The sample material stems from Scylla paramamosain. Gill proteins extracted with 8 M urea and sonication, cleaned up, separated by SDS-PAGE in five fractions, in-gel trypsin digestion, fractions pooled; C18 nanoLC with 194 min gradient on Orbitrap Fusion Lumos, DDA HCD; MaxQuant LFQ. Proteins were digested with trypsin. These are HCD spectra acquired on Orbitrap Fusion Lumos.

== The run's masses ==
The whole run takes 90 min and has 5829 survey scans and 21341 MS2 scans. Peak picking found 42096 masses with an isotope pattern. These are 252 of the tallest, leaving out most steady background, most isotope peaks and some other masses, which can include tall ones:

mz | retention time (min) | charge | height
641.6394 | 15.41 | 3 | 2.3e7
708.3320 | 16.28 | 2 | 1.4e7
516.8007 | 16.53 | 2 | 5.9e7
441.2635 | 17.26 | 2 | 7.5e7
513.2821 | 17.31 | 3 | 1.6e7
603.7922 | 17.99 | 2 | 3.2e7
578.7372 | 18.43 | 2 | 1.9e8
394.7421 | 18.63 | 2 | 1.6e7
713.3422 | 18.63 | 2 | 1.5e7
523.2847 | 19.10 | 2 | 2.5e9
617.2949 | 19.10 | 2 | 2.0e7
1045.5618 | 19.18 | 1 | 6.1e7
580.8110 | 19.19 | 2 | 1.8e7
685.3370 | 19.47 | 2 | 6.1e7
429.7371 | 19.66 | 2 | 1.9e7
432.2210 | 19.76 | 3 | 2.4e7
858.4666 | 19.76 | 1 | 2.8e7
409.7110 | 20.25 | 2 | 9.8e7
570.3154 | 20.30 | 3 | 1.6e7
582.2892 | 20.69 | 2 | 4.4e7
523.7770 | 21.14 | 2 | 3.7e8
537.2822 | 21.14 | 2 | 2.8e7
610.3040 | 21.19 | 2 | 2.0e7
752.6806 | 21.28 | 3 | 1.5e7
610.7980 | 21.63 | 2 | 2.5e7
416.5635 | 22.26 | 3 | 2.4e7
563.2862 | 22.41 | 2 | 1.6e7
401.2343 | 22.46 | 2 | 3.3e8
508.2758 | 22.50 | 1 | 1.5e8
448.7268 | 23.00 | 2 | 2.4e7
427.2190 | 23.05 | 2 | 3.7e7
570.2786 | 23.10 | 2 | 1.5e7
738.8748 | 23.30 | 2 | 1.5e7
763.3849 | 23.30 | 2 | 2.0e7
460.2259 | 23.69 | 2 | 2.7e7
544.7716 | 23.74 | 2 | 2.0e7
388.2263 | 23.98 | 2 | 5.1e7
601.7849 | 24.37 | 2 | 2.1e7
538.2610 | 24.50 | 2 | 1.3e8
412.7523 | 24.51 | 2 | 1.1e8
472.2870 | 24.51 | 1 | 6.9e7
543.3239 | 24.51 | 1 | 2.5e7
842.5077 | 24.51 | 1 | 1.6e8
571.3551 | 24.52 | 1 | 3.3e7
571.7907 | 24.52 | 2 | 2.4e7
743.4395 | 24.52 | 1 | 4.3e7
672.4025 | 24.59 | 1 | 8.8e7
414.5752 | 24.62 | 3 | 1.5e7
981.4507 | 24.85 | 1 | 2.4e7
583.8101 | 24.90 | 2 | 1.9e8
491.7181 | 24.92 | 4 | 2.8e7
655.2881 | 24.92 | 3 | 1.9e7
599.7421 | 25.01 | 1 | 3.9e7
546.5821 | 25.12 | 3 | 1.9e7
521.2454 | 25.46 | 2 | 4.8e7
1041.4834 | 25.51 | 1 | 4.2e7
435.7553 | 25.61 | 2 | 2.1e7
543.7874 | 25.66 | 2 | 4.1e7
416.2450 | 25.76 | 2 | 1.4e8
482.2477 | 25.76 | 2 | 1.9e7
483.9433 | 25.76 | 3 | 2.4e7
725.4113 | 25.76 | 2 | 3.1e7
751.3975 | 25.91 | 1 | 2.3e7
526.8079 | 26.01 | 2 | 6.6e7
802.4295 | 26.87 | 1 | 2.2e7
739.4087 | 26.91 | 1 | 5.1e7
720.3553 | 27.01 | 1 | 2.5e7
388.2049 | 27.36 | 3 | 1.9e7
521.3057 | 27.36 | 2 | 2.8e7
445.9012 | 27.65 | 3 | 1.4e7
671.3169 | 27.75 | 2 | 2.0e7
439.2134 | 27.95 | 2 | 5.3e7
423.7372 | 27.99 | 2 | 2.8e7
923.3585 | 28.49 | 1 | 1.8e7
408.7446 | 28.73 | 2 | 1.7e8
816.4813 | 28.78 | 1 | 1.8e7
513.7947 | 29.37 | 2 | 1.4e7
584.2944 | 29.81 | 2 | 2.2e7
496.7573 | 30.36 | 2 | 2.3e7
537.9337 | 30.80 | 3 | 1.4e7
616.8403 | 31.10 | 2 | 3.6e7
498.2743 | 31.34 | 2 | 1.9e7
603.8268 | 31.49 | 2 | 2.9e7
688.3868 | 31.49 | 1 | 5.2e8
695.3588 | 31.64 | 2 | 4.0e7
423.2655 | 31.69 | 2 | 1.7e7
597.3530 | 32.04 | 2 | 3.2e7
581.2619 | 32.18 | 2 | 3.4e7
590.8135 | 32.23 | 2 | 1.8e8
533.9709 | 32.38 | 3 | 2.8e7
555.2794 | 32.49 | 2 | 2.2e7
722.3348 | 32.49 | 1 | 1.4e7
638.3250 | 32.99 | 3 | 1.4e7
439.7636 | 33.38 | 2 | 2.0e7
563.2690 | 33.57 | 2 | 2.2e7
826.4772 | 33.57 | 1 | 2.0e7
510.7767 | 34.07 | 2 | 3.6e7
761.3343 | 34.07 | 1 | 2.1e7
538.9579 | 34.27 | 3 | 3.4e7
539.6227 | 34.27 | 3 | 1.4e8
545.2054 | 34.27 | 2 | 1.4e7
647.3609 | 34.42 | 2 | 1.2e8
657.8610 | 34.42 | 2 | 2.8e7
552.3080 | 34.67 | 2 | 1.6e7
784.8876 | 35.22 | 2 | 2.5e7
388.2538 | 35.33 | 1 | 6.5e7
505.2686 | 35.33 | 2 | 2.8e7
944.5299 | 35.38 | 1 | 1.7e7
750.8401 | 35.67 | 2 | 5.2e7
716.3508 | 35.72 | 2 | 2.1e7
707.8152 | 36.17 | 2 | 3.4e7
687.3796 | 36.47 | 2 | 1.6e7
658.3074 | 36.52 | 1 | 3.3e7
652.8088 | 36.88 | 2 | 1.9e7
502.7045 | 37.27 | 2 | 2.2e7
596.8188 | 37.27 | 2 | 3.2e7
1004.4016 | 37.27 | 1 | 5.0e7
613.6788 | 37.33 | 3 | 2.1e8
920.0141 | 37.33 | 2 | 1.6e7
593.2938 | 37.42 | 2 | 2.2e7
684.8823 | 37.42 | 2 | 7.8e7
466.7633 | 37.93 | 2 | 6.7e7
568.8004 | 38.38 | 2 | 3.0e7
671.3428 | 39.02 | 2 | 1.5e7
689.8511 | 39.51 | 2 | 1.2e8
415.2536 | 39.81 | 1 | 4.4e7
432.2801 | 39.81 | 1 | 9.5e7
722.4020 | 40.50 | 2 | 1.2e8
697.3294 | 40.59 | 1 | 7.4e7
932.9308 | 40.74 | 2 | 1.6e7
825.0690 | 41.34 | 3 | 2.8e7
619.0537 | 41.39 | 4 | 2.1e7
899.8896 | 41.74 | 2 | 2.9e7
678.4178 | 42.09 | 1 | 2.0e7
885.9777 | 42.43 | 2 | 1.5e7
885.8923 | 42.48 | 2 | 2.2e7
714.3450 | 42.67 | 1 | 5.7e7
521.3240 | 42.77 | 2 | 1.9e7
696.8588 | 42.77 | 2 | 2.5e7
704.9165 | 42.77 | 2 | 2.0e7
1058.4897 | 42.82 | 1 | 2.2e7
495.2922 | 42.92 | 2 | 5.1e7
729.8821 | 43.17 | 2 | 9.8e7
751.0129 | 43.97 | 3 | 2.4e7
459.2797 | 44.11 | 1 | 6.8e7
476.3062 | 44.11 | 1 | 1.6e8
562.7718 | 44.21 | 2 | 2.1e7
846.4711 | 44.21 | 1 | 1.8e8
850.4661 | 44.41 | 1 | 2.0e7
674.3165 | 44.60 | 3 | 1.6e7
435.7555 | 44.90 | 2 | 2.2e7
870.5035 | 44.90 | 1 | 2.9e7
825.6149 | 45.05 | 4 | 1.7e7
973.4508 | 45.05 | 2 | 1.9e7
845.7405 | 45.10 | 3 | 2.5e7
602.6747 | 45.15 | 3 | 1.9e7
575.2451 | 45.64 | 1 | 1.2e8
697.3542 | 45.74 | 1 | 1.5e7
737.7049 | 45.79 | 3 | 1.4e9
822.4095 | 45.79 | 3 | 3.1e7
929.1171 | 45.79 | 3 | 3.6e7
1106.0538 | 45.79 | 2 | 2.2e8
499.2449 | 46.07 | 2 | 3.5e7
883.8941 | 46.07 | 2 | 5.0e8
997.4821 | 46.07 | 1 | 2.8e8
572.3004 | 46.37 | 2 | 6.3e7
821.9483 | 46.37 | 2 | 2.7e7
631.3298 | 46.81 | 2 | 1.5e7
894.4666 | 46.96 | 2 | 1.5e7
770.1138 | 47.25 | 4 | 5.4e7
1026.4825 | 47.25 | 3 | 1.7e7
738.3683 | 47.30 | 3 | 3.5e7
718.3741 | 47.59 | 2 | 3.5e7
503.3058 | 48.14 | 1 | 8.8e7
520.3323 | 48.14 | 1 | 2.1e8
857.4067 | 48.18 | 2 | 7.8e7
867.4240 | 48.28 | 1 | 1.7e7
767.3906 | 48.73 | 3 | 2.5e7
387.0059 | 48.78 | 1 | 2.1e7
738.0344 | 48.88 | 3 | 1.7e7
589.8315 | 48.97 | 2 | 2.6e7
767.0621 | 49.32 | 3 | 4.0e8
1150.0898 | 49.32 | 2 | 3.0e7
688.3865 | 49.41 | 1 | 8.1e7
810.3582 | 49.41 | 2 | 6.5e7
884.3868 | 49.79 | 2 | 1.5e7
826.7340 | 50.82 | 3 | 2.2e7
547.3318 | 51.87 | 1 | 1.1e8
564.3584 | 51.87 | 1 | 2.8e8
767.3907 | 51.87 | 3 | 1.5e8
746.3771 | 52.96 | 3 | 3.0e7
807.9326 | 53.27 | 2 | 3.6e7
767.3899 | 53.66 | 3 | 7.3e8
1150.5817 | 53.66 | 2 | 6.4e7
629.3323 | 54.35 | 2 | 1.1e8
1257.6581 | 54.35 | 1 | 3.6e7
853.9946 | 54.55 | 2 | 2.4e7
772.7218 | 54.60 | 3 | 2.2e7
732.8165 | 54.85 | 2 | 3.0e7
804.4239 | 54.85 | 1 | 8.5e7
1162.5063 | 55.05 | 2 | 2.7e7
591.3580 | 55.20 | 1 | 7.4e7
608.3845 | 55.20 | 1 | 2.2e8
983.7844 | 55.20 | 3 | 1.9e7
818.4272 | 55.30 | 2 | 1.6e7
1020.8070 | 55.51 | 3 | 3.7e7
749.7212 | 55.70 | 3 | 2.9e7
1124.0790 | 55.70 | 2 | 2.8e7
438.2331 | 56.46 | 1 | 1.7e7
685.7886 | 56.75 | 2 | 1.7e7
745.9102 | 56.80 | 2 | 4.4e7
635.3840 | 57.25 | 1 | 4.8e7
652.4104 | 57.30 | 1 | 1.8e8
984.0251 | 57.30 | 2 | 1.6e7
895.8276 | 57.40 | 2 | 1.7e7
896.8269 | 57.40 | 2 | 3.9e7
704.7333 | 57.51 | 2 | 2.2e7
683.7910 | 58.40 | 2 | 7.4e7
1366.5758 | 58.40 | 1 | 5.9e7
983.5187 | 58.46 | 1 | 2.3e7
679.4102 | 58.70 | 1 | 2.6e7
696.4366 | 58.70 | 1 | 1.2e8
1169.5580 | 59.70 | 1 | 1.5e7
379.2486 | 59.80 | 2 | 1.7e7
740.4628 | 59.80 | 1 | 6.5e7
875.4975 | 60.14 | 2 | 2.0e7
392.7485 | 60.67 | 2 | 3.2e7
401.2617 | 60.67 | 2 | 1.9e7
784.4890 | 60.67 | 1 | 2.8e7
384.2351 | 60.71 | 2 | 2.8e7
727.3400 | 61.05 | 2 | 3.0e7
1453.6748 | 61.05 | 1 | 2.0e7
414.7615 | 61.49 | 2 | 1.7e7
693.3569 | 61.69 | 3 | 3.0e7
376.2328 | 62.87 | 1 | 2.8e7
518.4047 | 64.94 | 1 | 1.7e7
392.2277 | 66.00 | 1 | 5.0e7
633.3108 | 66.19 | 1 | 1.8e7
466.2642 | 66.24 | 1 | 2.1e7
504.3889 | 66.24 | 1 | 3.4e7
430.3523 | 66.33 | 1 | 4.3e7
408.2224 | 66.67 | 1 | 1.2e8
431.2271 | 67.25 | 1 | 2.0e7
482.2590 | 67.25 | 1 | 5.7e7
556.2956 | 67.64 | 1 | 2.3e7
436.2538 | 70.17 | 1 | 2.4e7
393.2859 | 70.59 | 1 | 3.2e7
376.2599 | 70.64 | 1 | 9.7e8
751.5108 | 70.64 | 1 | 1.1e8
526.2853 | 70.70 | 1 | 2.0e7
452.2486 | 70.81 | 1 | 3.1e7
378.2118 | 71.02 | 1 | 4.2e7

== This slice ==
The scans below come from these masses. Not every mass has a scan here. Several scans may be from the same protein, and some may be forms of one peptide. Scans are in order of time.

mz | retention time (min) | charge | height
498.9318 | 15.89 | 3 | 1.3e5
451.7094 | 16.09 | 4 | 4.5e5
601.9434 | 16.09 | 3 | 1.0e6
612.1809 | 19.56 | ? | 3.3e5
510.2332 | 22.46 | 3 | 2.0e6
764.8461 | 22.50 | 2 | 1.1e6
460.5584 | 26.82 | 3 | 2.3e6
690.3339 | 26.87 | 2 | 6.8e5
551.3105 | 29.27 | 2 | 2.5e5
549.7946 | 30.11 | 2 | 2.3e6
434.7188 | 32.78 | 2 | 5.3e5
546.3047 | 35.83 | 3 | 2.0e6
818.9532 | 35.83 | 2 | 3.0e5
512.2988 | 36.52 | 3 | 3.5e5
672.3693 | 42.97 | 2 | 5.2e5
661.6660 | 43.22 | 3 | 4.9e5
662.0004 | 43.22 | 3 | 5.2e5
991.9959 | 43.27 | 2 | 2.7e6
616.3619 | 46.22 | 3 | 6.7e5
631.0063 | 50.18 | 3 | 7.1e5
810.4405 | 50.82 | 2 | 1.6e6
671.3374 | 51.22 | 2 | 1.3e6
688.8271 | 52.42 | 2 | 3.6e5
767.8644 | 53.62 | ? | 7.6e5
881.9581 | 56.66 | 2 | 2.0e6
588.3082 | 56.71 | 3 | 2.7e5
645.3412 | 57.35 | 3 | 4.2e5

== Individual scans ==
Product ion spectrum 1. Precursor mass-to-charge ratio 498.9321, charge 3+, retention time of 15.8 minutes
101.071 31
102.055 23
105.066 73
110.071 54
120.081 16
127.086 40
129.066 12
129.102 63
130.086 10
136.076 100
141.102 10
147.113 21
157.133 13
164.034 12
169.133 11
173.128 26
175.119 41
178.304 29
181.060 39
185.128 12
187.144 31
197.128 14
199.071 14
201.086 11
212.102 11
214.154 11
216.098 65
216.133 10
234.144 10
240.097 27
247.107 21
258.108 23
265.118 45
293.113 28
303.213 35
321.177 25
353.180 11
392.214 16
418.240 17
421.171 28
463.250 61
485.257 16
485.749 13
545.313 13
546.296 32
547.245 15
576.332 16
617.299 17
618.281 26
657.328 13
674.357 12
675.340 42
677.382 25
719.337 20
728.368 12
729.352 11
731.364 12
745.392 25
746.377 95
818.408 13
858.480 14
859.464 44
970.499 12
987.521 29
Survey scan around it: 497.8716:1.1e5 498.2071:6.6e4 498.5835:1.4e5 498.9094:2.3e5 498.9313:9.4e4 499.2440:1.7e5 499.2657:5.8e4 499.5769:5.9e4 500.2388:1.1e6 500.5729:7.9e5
Marked peaks: immonium E at 102.06; y1-H2O at 129.10; y1-NH3 at 130.09; y1 at 147.11; y2-H2O at 216.13; y2 at 234.14; y3 at 321.18; y4 at 392.21; y5 at 463.25; y6 at 576.33; y14-NH3²⁺ at 675.34; y7 at 677.38; b7 at 719.34; b8 at 818.41
Possible identities:
- KVEM(+15.99)ASGVTIAASSK [very high]
Protein: Large ribosomal subunit protein uL6 (O3P69_010781, A0AAW0THZ8)

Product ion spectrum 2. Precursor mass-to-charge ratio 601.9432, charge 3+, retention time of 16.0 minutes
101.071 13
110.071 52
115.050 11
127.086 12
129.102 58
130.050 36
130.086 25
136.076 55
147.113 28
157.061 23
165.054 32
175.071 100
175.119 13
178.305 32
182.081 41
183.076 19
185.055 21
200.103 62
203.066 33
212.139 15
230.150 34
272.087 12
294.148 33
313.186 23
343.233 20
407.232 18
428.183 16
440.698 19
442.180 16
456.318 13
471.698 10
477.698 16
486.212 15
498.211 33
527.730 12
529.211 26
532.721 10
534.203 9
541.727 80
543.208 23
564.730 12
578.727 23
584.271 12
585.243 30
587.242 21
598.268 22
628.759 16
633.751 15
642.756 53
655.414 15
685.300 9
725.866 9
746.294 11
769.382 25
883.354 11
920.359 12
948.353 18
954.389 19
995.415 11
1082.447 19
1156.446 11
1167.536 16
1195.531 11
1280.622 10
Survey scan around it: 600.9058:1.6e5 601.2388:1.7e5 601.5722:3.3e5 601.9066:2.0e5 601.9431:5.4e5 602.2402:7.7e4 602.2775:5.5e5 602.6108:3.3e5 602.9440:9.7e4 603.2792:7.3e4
Marked peaks: immonium Q at 101.07; immonium H at 110.07; y1-H2O at 129.10; y1-NH3 at 130.09; y1 at 147.11; a2 at 175.07; b2-H2O at 185.06; b2 at 203.07; y2-CH4SO at 230.15; b3-H2O at 272.09; y2 at 294.15; int. AQI at 313.19; y3-CH4SO at 343.23; y3 at 407.23; y4-CH4SO at 456.32; b9-H2O²⁺ at 534.20; b9²⁺ at 543.21; b10²⁺ at 578.73; b11-H2O²⁺ at 633.75; b11²⁺ at 642.76; y6-CH4SO at 655.41; a8 at 920.36; b8 at 948.35; b10 at 1156.45
Possible identities:
- DSSDEEREHAQILM(+15.99)K [very high]
Protein: Ferritin (O3P69_013628, A0AAW0SP44)

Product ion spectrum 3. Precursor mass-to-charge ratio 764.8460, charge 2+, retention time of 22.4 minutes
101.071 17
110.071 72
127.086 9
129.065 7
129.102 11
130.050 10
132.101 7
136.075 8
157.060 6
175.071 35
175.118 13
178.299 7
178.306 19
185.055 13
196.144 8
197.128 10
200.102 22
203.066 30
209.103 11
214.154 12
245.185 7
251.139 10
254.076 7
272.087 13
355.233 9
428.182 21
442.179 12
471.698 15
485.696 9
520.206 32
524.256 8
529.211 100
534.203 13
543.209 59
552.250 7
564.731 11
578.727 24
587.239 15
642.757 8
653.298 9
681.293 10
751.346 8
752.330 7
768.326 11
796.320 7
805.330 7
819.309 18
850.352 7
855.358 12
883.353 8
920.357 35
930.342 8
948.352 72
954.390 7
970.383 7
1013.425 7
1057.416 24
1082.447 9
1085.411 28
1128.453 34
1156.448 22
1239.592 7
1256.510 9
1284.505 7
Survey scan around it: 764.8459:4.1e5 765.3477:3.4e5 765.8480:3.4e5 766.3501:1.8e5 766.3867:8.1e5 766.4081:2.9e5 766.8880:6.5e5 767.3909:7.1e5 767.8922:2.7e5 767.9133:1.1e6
Relative to scan 2, the neutral mass is about 275.13 Da lighter. Recurring here: that scan's b2, b8, b9²⁺, b10, b10²⁺ and b11²⁺. Moved by the same mass: scan 2's y3 to 132.10 (y1 here).
Marked peaks: immonium Q at 101.07; immonium H at 110.07; y1 at 132.10; a2 at 175.07; b2-H2O at 185.06; int. AQ at 200.10; b2 at 203.07; int. HA at 209.10; y2 at 245.19; b3-H2O at 272.09; y3-H2O at 355.23; b9-H2O²⁺ at 534.20; b9²⁺ at 543.21; int. EREH at 552.25; b10²⁺ at 578.73; b11²⁺ at 642.76; b7 at 819.31; a8 at 920.36; b8-H2O at 930.34; b8 at 948.35; a9 at 1057.42; b9 at 1085.41; a10 at 1128.45; b10 at 1156.45; y10 at 1239.59; a11 at 1256.51; b11 at 1284.51
Possible identities:
- DSSDEEREHAQIL [very high]
Protein: Ferritin (O3P69_013628, A0AAW0SP44)

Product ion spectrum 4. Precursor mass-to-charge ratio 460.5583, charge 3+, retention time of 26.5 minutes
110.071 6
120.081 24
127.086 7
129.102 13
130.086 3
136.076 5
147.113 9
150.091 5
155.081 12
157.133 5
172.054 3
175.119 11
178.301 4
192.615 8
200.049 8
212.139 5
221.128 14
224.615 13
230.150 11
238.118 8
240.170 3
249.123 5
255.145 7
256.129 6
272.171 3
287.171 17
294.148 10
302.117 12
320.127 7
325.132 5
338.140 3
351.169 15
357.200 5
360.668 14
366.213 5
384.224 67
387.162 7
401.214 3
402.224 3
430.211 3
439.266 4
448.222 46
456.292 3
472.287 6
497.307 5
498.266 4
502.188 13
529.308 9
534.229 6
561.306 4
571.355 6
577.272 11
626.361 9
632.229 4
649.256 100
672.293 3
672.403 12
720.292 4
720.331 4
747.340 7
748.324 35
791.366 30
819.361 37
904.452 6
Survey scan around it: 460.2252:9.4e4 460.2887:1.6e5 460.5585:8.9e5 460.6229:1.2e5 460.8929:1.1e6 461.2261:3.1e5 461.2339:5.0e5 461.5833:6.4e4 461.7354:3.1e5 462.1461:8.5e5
Marked peaks: immonium F at 120.08; int. PG-CO at 127.09; y1-H2O at 129.10; y1-NH3 at 130.09; y1 at 147.11; int. PG at 155.08; y4-CH4SO²⁺ at 192.62; y4²⁺ at 224.62; y2-CH4SO at 230.15; y3-CH4SO at 287.17; y2 at 294.15; int. PGM(+15.99) at 302.12; b5²⁺ at 325.13; y3 at 351.17; y7²⁺ at 366.21; y4-CH4SO at 384.22; int. DRD at 387.16; y4-H2O at 430.21; y4 at 448.22; y5-CH4SO at 497.31; int. DRDD at 502.19; b4 at 534.23; y5 at 561.31; b5-NH3 at 632.23; b5 at 649.26; a6 at 720.33; b6 at 748.32; a7 at 791.37; b7 at 819.36
Possible identities:
- FDRDDVALPGM(+15.99)K [very high]
Protein: Ferritin (O3P69_013628, A0AAW0SP44)

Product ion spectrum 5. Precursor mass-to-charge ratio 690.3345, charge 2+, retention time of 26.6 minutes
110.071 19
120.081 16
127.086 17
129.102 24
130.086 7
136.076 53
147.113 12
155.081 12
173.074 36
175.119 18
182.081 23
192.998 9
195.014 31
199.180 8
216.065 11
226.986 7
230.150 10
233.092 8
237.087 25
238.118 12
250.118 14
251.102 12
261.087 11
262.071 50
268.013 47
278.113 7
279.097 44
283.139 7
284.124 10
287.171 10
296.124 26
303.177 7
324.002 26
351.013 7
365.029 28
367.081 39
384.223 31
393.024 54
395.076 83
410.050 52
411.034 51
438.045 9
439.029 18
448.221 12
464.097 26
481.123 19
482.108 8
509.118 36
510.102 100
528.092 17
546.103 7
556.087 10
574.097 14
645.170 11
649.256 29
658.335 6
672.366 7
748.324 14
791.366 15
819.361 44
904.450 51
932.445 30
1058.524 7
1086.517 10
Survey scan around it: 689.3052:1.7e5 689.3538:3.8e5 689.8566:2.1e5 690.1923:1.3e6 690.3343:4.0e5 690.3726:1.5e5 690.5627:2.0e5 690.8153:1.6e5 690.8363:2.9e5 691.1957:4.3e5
Same neutral mass as scan 4, in a different charge state and at about the same time. Shared peaks include that scan's b5, b6, b7, y1 and y4.
Marked peaks: immonium F at 120.08; y1-H2O at 129.10; y1-NH3 at 130.09; y1 at 147.11; y2-CH4SO at 230.15; y3-CH4SO at 287.17; y4-CH4SO at 384.22; y4 at 448.22; b5 at 649.26; parent-CH4SO²⁺ at 658.34; b6 at 748.32; a7 at 791.37; b7 at 819.36; a8 at 904.45; b8 at 932.45; a10 at 1058.52; b10 at 1086.52
Possible identities:
- FDRDDVALPGM(+15.99)K [moderate]
- FDRDDVALP(+15.99)GMK [very low]
The site of the modification is ambiguous.
Protein: Ferritin (O3P69_013628, A0AAW0SP44)

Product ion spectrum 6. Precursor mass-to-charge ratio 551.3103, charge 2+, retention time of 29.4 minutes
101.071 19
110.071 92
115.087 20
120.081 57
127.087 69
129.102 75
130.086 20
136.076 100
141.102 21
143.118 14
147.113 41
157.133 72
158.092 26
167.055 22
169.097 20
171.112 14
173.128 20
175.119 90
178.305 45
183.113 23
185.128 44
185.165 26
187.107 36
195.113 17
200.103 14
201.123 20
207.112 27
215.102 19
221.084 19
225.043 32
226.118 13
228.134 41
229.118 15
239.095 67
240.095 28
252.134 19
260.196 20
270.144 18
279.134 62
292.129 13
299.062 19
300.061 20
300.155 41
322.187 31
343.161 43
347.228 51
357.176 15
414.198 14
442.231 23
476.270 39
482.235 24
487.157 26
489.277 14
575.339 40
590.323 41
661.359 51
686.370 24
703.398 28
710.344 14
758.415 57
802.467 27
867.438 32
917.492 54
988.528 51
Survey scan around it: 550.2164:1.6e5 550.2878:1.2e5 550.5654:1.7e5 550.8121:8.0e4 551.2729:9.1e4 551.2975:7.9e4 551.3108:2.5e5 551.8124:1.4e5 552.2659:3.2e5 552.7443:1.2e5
Marked peaks: immonium Q at 101.07; y1-H2O at 129.10; y1-NH3 at 130.09; y1 at 147.11; a2 at 157.13; b2 at 185.13; y2 at 260.20; b3 at 300.16; int. DVQ at 343.16; y3 at 347.23; int. QVE at 357.18; int. ADVQ at 414.20; int. DVQV at 442.23; y4 at 476.27; y5 at 575.34; y6-NH3 at 686.37; y6 at 703.40; y7 at 802.47; y8 at 917.49; y9 at 988.53
Possible identities:
- IADVQVESLK [very high]
Protein: Prefoldin subunit 1 (O3P69_000516, A0AAW0UW86)

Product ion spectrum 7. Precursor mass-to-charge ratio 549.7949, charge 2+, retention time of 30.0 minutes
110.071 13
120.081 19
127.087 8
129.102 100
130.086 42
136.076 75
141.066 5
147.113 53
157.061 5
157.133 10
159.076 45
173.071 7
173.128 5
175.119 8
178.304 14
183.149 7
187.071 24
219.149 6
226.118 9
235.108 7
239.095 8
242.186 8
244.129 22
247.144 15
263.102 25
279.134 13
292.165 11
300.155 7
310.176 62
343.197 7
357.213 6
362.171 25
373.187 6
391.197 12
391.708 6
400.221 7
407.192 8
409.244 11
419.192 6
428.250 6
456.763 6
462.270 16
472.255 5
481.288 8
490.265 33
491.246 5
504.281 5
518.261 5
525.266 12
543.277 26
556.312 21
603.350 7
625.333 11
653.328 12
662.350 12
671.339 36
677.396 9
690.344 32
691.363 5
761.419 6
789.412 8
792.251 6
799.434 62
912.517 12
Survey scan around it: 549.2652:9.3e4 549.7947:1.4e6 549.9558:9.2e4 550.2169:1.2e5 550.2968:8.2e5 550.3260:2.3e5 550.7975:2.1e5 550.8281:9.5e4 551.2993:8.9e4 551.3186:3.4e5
Marked peaks: immonium F at 120.08; y1-H2O at 129.10; y1-NH3 at 130.09; immonium Y at 136.08; y1 at 147.11; a2 at 159.08; b2 at 187.07; int. FV-CO at 219.15; int. DF-CO at 235.11; int. IK at 242.19; int. KD at 244.13; int. FV at 247.14; int. DF at 263.10; y2-H2O at 292.17; b3 at 300.16; y2 at 310.18; int. IKD at 357.21; int. DFV at 362.17; int. KDF at 391.20; y6-NH3²⁺ at 391.71; y6²⁺ at 400.22; y3 at 409.24; b4 at 428.25; y7²⁺ at 456.76; int. KDFV at 490.27; int. IKDF at 504.28; b5-H2O at 525.27; b5 at 543.28; y4 at 556.31; y5-H2O at 653.33; a6 at 662.35; y5 at 671.34; b6 at 690.34; a7 at 761.42; b7 at 789.41; y6 at 799.43; y7 at 912.52
Possible identities:
- DAIKDFVYK [very high]
Protein: ALF2 (O3P69_004148, A4ZPI9)

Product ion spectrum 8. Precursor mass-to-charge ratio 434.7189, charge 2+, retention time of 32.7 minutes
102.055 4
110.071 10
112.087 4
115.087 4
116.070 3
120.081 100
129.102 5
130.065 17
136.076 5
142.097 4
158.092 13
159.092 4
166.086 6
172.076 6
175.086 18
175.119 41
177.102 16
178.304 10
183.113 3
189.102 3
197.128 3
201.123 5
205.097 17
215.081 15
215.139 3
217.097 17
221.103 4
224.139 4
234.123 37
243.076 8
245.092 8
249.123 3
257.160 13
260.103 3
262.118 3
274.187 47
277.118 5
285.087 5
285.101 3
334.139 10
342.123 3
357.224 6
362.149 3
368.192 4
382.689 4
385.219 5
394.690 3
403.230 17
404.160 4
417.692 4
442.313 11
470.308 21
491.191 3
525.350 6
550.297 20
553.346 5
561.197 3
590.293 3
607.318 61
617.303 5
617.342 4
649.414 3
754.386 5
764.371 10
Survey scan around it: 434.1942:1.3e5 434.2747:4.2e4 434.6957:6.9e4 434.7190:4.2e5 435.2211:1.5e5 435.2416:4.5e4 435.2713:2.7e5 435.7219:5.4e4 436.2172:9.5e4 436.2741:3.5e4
Marked peaks: immonium E at 102.06; immonium R-NH3 at 112.09; immonium F at 120.08; y1-NH3 at 158.09; y1 at 175.12; int. FG-CO at 177.10; int. FG at 205.10; a2 at 234.12; b2-NH3 at 245.09; int. FE-CO at 249.12; y2-NH3 at 257.16; b2 at 262.12; y2 at 274.19; int. FE at 277.12; int. GFE at 334.14; y3-H2O at 385.22; y3 at 403.23; y4 at 550.30; y5-NH3 at 590.29; y5 at 607.32; y6 at 754.39
Possible identities:
- NFGFEVR [very high]
Protein: Cuticle protein (O3P69_010665, A0AAW0TI33)

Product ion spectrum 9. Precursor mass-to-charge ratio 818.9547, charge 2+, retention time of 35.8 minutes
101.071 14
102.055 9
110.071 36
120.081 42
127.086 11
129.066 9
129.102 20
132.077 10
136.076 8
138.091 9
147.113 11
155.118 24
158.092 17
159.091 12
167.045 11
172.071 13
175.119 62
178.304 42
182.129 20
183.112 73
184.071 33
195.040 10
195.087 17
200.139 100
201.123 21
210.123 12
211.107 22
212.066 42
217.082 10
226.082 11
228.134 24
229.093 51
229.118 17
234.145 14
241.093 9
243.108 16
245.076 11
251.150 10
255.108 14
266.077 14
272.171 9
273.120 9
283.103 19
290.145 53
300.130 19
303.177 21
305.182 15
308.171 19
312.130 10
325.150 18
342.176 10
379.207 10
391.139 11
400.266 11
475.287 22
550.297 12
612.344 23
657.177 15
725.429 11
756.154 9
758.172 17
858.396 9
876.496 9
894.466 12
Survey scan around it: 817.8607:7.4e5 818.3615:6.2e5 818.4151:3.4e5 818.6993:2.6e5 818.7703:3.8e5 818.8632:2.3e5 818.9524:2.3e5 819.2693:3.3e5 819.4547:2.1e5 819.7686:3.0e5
Marked peaks: a1 at 101.07; immonium E at 102.06; immonium H at 110.07; y1-H2O at 129.10; y1 at 147.11; a2 at 200.14; b2-H2O at 210.12; b2-NH3 at 211.11; b2 at 228.13; y2 at 234.15; y3 at 305.18; int. LHG at 308.17; b3-NH3 at 325.15; b3 at 342.18; int. HGIA at 379.21; y5 at 475.29; y6 at 612.34; y7 at 725.43; b8-H2O at 894.47
Possible identities:
- QVNQSLLELHGIASK [very high]
Protein: Ferritin (O3P69_013628, A0AAW0SP44)

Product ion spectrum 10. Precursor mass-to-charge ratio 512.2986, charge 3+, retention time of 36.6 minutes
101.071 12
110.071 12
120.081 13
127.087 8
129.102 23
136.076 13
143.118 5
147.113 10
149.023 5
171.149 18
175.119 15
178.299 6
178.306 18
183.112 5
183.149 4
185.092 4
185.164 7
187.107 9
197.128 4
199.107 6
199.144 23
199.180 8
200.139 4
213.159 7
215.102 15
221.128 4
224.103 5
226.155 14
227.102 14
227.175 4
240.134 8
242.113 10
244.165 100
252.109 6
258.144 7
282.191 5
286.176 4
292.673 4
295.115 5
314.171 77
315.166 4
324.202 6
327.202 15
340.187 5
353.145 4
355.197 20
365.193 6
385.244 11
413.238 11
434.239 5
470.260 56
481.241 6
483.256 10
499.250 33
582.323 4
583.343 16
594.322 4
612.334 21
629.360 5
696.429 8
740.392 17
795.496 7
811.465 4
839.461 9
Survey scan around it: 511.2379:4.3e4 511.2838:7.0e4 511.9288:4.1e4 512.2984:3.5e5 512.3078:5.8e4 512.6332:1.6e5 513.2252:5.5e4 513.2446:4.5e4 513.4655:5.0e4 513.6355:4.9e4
Marked peaks: immonium Q at 101.07; y1-H2O at 129.10; y1 at 147.11; int. PS at 185.09; int. VI-CO at 185.16; y3²⁺ at 187.11; int. EP-CO at 199.11; int. II-CO at 199.18; int. VI at 213.16; int. PSG-H2O at 224.10; y2-H2O at 226.16; int. EP at 227.10; int. II at 227.18; b2-H2O at 240.13; int. PSG at 242.11; y2 at 244.17; b2 at 258.14; a3 at 327.20; int. IPE at 340.19; b3 at 355.20; y4 at 470.26; b5-H2O at 481.24; int. PSGIQ at 483.26; b5 at 499.25; int. PSGIQV at 582.32; y5 at 583.34; b6-H2O at 594.32; b6 at 612.33; y6 at 696.43; b7 at 740.39; y7 at 795.50; a8 at 811.47; b8 at 839.46
Possible identities:
- KEPSGIQVIIPEPK [very high]
Protein: Cuticle protein (O3P69_010665, A0AAW0TI33)

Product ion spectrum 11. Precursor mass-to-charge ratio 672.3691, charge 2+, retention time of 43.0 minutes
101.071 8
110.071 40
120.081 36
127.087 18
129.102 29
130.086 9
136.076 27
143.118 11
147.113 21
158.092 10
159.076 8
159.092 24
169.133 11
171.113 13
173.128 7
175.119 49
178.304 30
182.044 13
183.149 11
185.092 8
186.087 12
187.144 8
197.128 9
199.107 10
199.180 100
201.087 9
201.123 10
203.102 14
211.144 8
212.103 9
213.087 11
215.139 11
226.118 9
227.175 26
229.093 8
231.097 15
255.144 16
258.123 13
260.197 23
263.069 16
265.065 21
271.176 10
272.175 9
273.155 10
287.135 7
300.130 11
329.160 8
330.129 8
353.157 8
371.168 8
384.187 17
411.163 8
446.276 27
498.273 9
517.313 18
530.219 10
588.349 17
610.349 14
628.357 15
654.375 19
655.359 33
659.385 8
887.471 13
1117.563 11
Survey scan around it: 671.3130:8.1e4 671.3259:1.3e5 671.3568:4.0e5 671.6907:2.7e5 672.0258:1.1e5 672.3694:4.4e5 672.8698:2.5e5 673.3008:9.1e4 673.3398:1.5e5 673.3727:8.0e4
Marked peaks: y1-H2O at 129.10; y1-NH3 at 130.09; y1 at 147.11; immonium W at 159.09; a2 at 199.18; b2 at 227.18; y2 at 260.20; int. NNA at 300.13; int. AAW at 329.16; int. NNAA at 371.17; y3 at 446.28; y4 at 517.31; y5 at 588.35; y6 at 659.39; y8 at 887.47; y10 at 1117.56
Possible identities:
- LITENNAAAWLK [very high]
Protein: ALF2 (O3P69_004148, A4ZPI9)

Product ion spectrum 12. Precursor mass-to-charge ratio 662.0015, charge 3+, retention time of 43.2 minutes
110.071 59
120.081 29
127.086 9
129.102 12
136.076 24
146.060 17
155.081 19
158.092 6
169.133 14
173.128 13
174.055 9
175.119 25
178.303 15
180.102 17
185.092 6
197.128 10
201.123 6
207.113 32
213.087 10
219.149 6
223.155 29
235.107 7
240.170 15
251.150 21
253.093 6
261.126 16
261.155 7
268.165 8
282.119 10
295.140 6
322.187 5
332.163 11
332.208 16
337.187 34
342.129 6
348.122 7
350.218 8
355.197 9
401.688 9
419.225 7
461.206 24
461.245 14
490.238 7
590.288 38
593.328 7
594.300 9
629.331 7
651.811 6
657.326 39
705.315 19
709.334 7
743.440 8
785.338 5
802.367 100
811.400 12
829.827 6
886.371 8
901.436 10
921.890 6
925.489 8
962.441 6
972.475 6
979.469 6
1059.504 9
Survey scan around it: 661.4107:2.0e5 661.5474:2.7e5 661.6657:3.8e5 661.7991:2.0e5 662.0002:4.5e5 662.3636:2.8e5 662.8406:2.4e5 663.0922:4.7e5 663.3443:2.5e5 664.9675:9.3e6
Marked peaks: y1-NH3 at 158.09; y1 at 175.12; b2-CH4SO at 197.13; b2 at 261.13; b3-CH4SO at 268.17; b3 at 332.16; int. PDE at 342.13; int. M(+15.99)AE at 348.12; int. PGIS at 355.20; y7²⁺ at 401.69; b4 at 461.21; y4 at 461.25; y5 at 590.29; b6-CH4SO at 593.33; a6 at 629.33; b6 at 657.33; y6 at 705.32; y7-NH3 at 785.34; y7 at 802.37; b8 at 811.40; y8 at 901.44; y9 at 972.48; y10 at 1059.50
Possible identities:
- LM(+15.99)AEPVPGISAVPDETNAR at M+1 [very high]
Protein: UBC core domain-containing protein (O3P69_007865, A0AAW0SIA7)

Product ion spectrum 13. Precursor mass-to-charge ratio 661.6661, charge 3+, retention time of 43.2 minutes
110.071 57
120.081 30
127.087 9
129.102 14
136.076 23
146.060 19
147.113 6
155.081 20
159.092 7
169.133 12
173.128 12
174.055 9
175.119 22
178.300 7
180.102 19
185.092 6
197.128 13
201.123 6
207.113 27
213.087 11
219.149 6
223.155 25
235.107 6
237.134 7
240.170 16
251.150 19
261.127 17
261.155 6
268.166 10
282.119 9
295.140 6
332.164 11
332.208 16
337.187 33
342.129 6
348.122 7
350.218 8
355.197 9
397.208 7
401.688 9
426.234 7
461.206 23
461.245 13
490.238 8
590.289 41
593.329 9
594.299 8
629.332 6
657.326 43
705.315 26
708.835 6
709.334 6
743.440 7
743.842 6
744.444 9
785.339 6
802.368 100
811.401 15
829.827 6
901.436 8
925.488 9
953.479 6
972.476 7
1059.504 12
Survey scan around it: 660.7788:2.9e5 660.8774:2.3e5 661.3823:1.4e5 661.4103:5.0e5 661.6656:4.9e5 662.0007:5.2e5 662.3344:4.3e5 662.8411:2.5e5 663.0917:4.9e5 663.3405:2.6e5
Marked peaks: y1 at 175.12; b2-CH4SO at 197.13; b2 at 261.13; b3-CH4SO at 268.17; b3 at 332.16; int. PDE at 342.13; int. M(+15.99)AE at 348.12; int. PGIS at 355.20; b4-CH4SO at 397.21; y7²⁺ at 401.69; int. PGISA at 426.23; b4 at 461.21; y4 at 461.25; y5 at 590.29; b6-CH4SO at 593.33; a6 at 629.33; b6 at 657.33; y6 at 705.32; y7-NH3 at 785.34; y7 at 802.37; b8 at 811.40; y8 at 901.44; y9 at 972.48; y10 at 1059.50
Possible identities:
- LM(+15.99)AEPVPGISAVPDETNAR [very high]
Protein: UBC core domain-containing protein (O3P69_007865, A0AAW0SIA7)

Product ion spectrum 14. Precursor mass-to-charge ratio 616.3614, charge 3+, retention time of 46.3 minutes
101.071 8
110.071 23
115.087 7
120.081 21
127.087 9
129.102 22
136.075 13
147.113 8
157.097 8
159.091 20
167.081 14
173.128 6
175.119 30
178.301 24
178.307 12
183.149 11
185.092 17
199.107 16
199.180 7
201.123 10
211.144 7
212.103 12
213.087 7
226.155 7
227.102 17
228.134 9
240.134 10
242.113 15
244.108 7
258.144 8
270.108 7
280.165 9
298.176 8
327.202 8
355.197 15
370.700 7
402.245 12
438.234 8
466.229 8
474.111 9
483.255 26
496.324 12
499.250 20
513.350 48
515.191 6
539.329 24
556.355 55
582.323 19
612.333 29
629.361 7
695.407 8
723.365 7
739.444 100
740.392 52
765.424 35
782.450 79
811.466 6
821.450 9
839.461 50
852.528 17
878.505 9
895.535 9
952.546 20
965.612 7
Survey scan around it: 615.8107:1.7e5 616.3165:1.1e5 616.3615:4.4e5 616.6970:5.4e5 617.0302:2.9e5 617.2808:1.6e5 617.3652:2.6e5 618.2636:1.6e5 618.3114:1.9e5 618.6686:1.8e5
Relative to scan 10, this peptide measures about 312.19 Da heavier. Shared peaks include scan 10's b2, b3, b5, b6, b7 and b8. Shifted by that mass: scan 10's y2 to 556.36 (y4 here), y4 to 782.45 (y6 here), y5 to 895.54 (y7 here).
Marked peaks: immonium Q at 101.07; int. PS-CO at 157.10; int. PS-H2O at 167.08; y1 at 175.12; int. IP-CO at 183.15; int. PS at 185.09; int. EP-CO at 199.11; int. IP at 211.14; int. EP at 227.10; int. QV at 228.13; b2-H2O at 240.13; int. PSG at 242.11; b2 at 258.14; a3 at 327.20; b3 at 355.20; b7²⁺ at 370.70; int. PSGIQ at 483.26; b5 at 499.25; y4-NH3 at 539.33; y4 at 556.36; int. PSGIQV at 582.32; b6 at 612.33; b7-NH3 at 723.37; b7 at 740.39; y6-NH3 at 765.42; y6 at 782.45; a8 at 811.47; b8-H2O at 821.45; b8 at 839.46; y7-NH3 at 878.51; y7 at 895.54; b9 at 952.55
Possible identities:
- KEPSGIQVIIPEPK(+43.01)LR [high]
Protein: Cuticle protein (O3P69_010665, A0AAW0TI33)

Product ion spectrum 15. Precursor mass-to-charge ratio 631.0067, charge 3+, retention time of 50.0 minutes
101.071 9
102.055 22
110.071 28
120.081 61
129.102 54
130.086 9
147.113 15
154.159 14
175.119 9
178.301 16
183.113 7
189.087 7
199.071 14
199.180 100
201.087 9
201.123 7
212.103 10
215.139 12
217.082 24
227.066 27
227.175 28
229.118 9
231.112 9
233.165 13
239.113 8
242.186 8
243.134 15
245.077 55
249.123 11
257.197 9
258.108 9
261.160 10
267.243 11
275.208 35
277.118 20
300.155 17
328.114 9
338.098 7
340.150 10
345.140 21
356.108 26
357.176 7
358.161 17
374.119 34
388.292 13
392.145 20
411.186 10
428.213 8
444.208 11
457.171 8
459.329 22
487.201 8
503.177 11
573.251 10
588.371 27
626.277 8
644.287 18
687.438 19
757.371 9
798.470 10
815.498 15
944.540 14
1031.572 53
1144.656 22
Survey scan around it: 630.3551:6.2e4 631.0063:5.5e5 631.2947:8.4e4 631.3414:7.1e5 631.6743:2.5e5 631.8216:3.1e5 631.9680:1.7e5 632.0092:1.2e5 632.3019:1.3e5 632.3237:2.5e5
Marked peaks: immonium Q at 101.07; immonium E at 102.06; immonium F at 120.08; y1-H2O at 129.10; y1-NH3 at 130.09; y1 at 147.11; a2 at 199.18; b2 at 227.18; y2-H2O at 257.20; y2 at 275.21; int. VEA at 300.16; int. LED-H2O at 340.15; int. SEQ at 345.14; int. EDE-H2O at 356.11; int. EQV at 357.18; int. LED at 358.16; int. EDE at 374.12; y3 at 388.29; int. DEF at 392.15; int. QVEA at 428.21; int. SEQV at 444.21; y4 at 459.33; int. LEDE at 487.20; y5 at 588.37; y6 at 687.44; y7-NH3 at 798.47; y7 at 815.50; y8 at 944.54; y9 at 1031.57; y10 at 1144.66
Possible identities:
- LLEDEFLSEQVEAIKK [very high]
Protein: Ferritin (O3P69_013628, A0AAW0SP44)

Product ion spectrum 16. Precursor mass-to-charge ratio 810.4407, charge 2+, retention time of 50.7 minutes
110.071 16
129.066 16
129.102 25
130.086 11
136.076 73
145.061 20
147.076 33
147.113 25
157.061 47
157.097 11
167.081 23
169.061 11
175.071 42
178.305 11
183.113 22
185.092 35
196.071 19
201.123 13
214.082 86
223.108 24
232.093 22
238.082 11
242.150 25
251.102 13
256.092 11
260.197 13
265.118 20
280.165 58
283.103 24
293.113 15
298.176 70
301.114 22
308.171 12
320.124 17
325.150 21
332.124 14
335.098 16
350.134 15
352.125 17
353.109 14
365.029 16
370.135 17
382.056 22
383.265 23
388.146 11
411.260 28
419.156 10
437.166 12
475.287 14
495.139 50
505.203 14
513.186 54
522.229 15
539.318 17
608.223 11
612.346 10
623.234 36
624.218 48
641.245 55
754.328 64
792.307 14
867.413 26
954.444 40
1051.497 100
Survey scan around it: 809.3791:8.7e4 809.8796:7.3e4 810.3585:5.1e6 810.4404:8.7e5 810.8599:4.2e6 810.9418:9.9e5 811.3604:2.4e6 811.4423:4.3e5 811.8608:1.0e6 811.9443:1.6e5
Relative to scan 9, the neutral mass is about 17.03 Da lighter. Shared peaks include that scan's y1, y5 and y6. Moved by the same mass: scan 9's b3 to 325.15.
Marked peaks: immonium H at 110.07; y1-H2O at 129.10; y1-NH3 at 130.09; y1 at 147.11; a2 at 183.11; b3 at 325.15; y5 at 475.29; b5-H2O at 522.23; y6 at 612.35
Possible identities:
- (-17.03)-QVNQSLLELHGIASK [high]
Protein: Ferritin (O3P69_013628, A0AAW0SP44)

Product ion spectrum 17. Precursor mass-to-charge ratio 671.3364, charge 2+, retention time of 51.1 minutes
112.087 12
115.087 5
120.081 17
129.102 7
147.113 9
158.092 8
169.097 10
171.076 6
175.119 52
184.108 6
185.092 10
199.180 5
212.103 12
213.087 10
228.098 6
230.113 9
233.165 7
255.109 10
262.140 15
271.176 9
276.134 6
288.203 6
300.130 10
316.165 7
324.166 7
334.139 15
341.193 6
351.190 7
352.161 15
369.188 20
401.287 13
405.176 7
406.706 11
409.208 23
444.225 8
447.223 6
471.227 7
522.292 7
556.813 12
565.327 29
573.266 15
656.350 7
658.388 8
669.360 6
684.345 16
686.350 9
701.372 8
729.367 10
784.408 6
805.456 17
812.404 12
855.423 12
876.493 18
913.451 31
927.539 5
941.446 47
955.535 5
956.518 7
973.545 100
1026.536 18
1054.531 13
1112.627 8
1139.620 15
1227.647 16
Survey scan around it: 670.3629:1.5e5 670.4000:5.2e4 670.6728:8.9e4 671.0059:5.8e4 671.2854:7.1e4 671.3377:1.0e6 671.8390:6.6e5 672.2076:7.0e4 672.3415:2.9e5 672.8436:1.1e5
Marked peaks: immonium F at 120.08; y1-H2O at 129.10; y1 at 147.11; b3-H2O at 212.10; b3 at 230.11; y2 at 262.14; y3 at 409.21; y4 at 522.29; y5 at 669.36; y7 at 855.42
Possible identities:
- AGTSGLGEFIFDK [high]
Protein: Ferritin (O3P69_013628, A0AAW0SP44)

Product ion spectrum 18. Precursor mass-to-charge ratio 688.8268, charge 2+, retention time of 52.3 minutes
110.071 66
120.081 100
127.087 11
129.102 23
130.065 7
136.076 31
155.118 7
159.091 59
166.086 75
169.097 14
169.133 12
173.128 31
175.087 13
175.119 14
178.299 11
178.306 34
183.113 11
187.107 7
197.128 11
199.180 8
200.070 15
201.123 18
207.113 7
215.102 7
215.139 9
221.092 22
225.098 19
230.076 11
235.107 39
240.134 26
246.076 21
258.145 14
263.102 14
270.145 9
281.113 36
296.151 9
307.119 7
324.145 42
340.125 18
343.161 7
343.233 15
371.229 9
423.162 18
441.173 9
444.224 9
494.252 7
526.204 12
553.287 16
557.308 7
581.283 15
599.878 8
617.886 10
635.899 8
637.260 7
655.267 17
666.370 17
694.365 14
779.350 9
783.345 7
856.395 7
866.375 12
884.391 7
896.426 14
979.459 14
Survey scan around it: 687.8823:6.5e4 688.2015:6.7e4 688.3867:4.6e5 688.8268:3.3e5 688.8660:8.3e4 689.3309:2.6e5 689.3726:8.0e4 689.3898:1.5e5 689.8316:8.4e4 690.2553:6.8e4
Marked peaks: immonium H at 110.07; immonium F at 120.08; immonium W at 159.09; y1 at 166.09; a2 at 173.13; b2-H2O at 183.11; int. VD-CO at 187.11; b2 at 201.12; int. VD at 215.10; int. HS at 225.10; b3-H2O at 240.13; b3 at 258.15; y2-H2O at 263.10; y2 at 281.11; int. WH-CO at 296.15; int. WH at 324.15; int. HSD at 340.13; a4 at 343.23; b4 at 371.23; int. HSDT at 441.17; int. SGLW at 444.22; int. GLWH at 494.25; int. WHSD at 526.20; b5 at 557.31; a6 at 666.37; b6 at 694.37; b8 at 896.43; b9-H2O at 979.46
Possible identities:
- LSGLWHSDTVDF [very high]
Protein: ALF2 (O3P69_004148, A4ZPI9)

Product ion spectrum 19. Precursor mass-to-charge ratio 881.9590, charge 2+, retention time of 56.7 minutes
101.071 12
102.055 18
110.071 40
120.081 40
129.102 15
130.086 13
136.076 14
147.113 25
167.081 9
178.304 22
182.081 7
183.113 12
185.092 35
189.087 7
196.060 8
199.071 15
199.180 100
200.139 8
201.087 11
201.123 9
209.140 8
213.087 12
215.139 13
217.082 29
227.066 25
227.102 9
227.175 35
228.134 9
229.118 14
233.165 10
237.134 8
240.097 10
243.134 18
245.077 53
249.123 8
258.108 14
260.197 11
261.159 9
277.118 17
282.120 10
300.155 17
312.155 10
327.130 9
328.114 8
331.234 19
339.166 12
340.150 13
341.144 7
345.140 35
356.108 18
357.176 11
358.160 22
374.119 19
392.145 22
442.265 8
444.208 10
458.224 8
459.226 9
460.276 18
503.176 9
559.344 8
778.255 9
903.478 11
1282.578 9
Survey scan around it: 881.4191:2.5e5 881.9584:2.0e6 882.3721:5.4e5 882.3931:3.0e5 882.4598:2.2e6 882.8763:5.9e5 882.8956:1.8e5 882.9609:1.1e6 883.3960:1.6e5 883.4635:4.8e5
Against scan 15, this peptide measures about 128.09 Da lighter. Shared peaks include scan 15's b2 and y1. Shifted by that mass: scan 15's y3 to 260.20 (y2 here), y4 to 331.23 (y3 here), y5 to 460.28 (y4 here), y6 to 559.34 (y5 here), y9 to 903.48 (y8 here).
Marked peaks: immonium Q at 101.07; immonium E at 102.06; immonium F at 120.08; y1-H2O at 129.10; y1-NH3 at 130.09; y1 at 147.11; a2 at 199.18; b2 at 227.18; y2 at 260.20; int. VEA at 300.16; int. SEQ-H2O at 327.13; y3 at 331.23; int. EQV-H2O at 339.17; int. LED-H2O at 340.15; int. SEQ at 345.14; int. EDE-H2O at 356.11; int. EQV at 357.18; int. LED at 358.16; int. EDE at 374.12; int. DEF at 392.15; y4-H2O at 442.27; int. SEQV at 444.21; int. LSEQ at 458.22; y4 at 460.28; y5 at 559.34; y8 at 903.48
Possible identities:
- LLEDEFLSEQVEAIK [very high]
Protein: Ferritin (O3P69_013628, A0AAW0SP44)

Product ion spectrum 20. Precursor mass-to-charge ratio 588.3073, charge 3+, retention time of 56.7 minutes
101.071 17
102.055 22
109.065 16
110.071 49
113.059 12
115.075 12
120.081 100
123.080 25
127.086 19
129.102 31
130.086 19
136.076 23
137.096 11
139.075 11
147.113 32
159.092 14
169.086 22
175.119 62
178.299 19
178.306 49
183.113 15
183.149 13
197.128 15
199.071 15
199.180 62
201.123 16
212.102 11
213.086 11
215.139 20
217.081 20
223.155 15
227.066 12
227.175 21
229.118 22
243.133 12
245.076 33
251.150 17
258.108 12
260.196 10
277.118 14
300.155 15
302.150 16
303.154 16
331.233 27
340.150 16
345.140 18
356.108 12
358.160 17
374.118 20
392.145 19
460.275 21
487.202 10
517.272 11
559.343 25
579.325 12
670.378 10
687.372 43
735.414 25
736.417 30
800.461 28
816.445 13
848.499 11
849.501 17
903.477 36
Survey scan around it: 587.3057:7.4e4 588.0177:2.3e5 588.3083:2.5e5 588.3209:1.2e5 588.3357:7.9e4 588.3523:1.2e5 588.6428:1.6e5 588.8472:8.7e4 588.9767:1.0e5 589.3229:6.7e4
Same neutral mass as scan 19, in a different charge state and at about the same time. The peaks in common include scan 19's b2, y1, y2, y3, y4, y5 and y8.
Marked peaks: immonium Q at 101.07; immonium E at 102.06; immonium F at 120.08; y1-H2O at 129.10; y1-NH3 at 130.09; y1 at 147.11; a2 at 199.18; b2 at 227.18; y2 at 260.20; int. VEA at 300.16; y3 at 331.23; int. LED-H2O at 340.15; int. SEQ at 345.14; int. EDE-H2O at 356.11; int. LED at 358.16; int. EDE at 374.12; int. DEF at 392.15; y4 at 460.28; int. LEDE at 487.20; y5 at 559.34; y6-NH3 at 670.38; y7 at 816.45; y8 at 903.48
Possible identities:
- LLEDEFLSEQVEAIK [very high]
Protein: Ferritin (O3P69_013628, A0AAW0SP44)

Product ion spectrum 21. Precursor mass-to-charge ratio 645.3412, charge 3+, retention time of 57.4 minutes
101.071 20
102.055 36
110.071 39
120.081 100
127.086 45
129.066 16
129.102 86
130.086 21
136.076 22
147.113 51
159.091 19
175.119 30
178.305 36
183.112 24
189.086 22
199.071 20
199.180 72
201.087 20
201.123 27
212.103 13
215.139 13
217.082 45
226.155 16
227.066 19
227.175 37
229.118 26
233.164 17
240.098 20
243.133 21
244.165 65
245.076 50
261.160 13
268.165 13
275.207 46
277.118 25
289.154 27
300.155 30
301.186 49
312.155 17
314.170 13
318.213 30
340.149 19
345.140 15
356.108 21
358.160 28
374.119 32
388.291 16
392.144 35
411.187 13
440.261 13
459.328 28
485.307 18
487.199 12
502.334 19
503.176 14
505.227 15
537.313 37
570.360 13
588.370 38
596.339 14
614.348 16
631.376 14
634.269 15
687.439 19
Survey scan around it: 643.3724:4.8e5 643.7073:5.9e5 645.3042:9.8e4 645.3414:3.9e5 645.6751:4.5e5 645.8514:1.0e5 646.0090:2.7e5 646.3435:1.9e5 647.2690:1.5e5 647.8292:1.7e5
Marked peaks: none
Possible identities: unassigned

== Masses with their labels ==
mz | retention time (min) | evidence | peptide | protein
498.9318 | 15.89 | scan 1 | KVEM(+15.99)ASGVTIAASSK | Large ribosomal subunit protein uL6 (A0AAW0THZ8)
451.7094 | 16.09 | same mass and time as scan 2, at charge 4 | DSSDEEREHAQILM(+15.99)K | Ferritin (A0AAW0SP44)
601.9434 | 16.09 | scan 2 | DSSDEEREHAQILM(+15.99)K | Ferritin (A0AAW0SP44)
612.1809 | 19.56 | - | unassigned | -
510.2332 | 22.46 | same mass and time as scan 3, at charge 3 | DSSDEEREHAQIL | Ferritin (A0AAW0SP44)
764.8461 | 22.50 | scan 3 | DSSDEEREHAQIL | Ferritin (A0AAW0SP44)
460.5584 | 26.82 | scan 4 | FDRDDVALPGM(+15.99)K | Ferritin (A0AAW0SP44)
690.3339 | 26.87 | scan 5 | FDRDDVALPGM(+15.99)K (site uncertain) | Ferritin (A0AAW0SP44)
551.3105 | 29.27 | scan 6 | IADVQVESLK | Prefoldin subunit 1 (A0AAW0UW86)
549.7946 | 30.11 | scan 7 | DAIKDFVYK | ALF2 (A4ZPI9)
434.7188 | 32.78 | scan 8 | NFGFEVR | Cuticle protein (A0AAW0TI33)
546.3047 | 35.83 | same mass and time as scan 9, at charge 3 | QVNQSLLELHGIASK | Ferritin (A0AAW0SP44)
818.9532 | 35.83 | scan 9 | QVNQSLLELHGIASK | Ferritin (A0AAW0SP44)
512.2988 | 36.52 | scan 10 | KEPSGIQVIIPEPK | Cuticle protein (A0AAW0TI33)
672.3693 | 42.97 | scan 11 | LITENNAAAWLK | ALF2 (A4ZPI9)
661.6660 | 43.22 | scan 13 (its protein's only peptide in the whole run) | LM(+15.99)AEPVPGISAVPDETNAR | UBC core domain-containing protein (A0AAW0SIA7) (rests on one peptide)
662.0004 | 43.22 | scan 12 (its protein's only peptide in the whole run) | LM(+15.99)AEPVPGISAVPDETNAR at M+1 | UBC core domain-containing protein (A0AAW0SIA7) (rests on one peptide)
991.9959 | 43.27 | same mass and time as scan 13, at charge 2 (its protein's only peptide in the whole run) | LM(+15.99)AEPVPGISAVPDETNAR | UBC core domain-containing protein (A0AAW0SIA7) (rests on one peptide)
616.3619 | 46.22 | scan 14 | KEPSGIQVIIPEPK(+43.01)LR | Cuticle protein (A0AAW0TI33)
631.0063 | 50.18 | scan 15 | LLEDEFLSEQVEAIKK | Ferritin (A0AAW0SP44)
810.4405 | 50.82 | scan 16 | (-17.03)-QVNQSLLELHGIASK | Ferritin (A0AAW0SP44)
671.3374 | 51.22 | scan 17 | AGTSGLGEFIFDK | Ferritin (A0AAW0SP44)
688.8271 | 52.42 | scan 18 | LSGLWHSDTVDF | ALF2 (A4ZPI9)
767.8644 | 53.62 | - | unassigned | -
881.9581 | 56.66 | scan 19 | LLEDEFLSEQVEAIK | Ferritin (A0AAW0SP44)
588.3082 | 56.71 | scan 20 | LLEDEFLSEQVEAIK | Ferritin (A0AAW0SP44)
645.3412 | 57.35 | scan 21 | unassigned | -

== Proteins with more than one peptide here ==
- Scans 2, 3, 4, 5, 9, 15, 16, 17, 19 and 20: 7 peptides of Ferritin (O3P69_013628, A0AAW0SP44). These scans cover residues 38-49, 54-68, 106-120, 129-144 and 155-167 of its 170 residues.
- Scans 7, 11 and 18: 3 peptides of ALF2 (O3P69_004148, A4ZPI9). These scans cover residues 39-50, 97-105 and 111-122 of its 123 residues.
- Scans 8, 10 and 14: 3 peptides of Cuticle protein (O3P69_010665, A0AAW0TI33). These scans cover residues 50-56 and 109-124 of its 189 residues.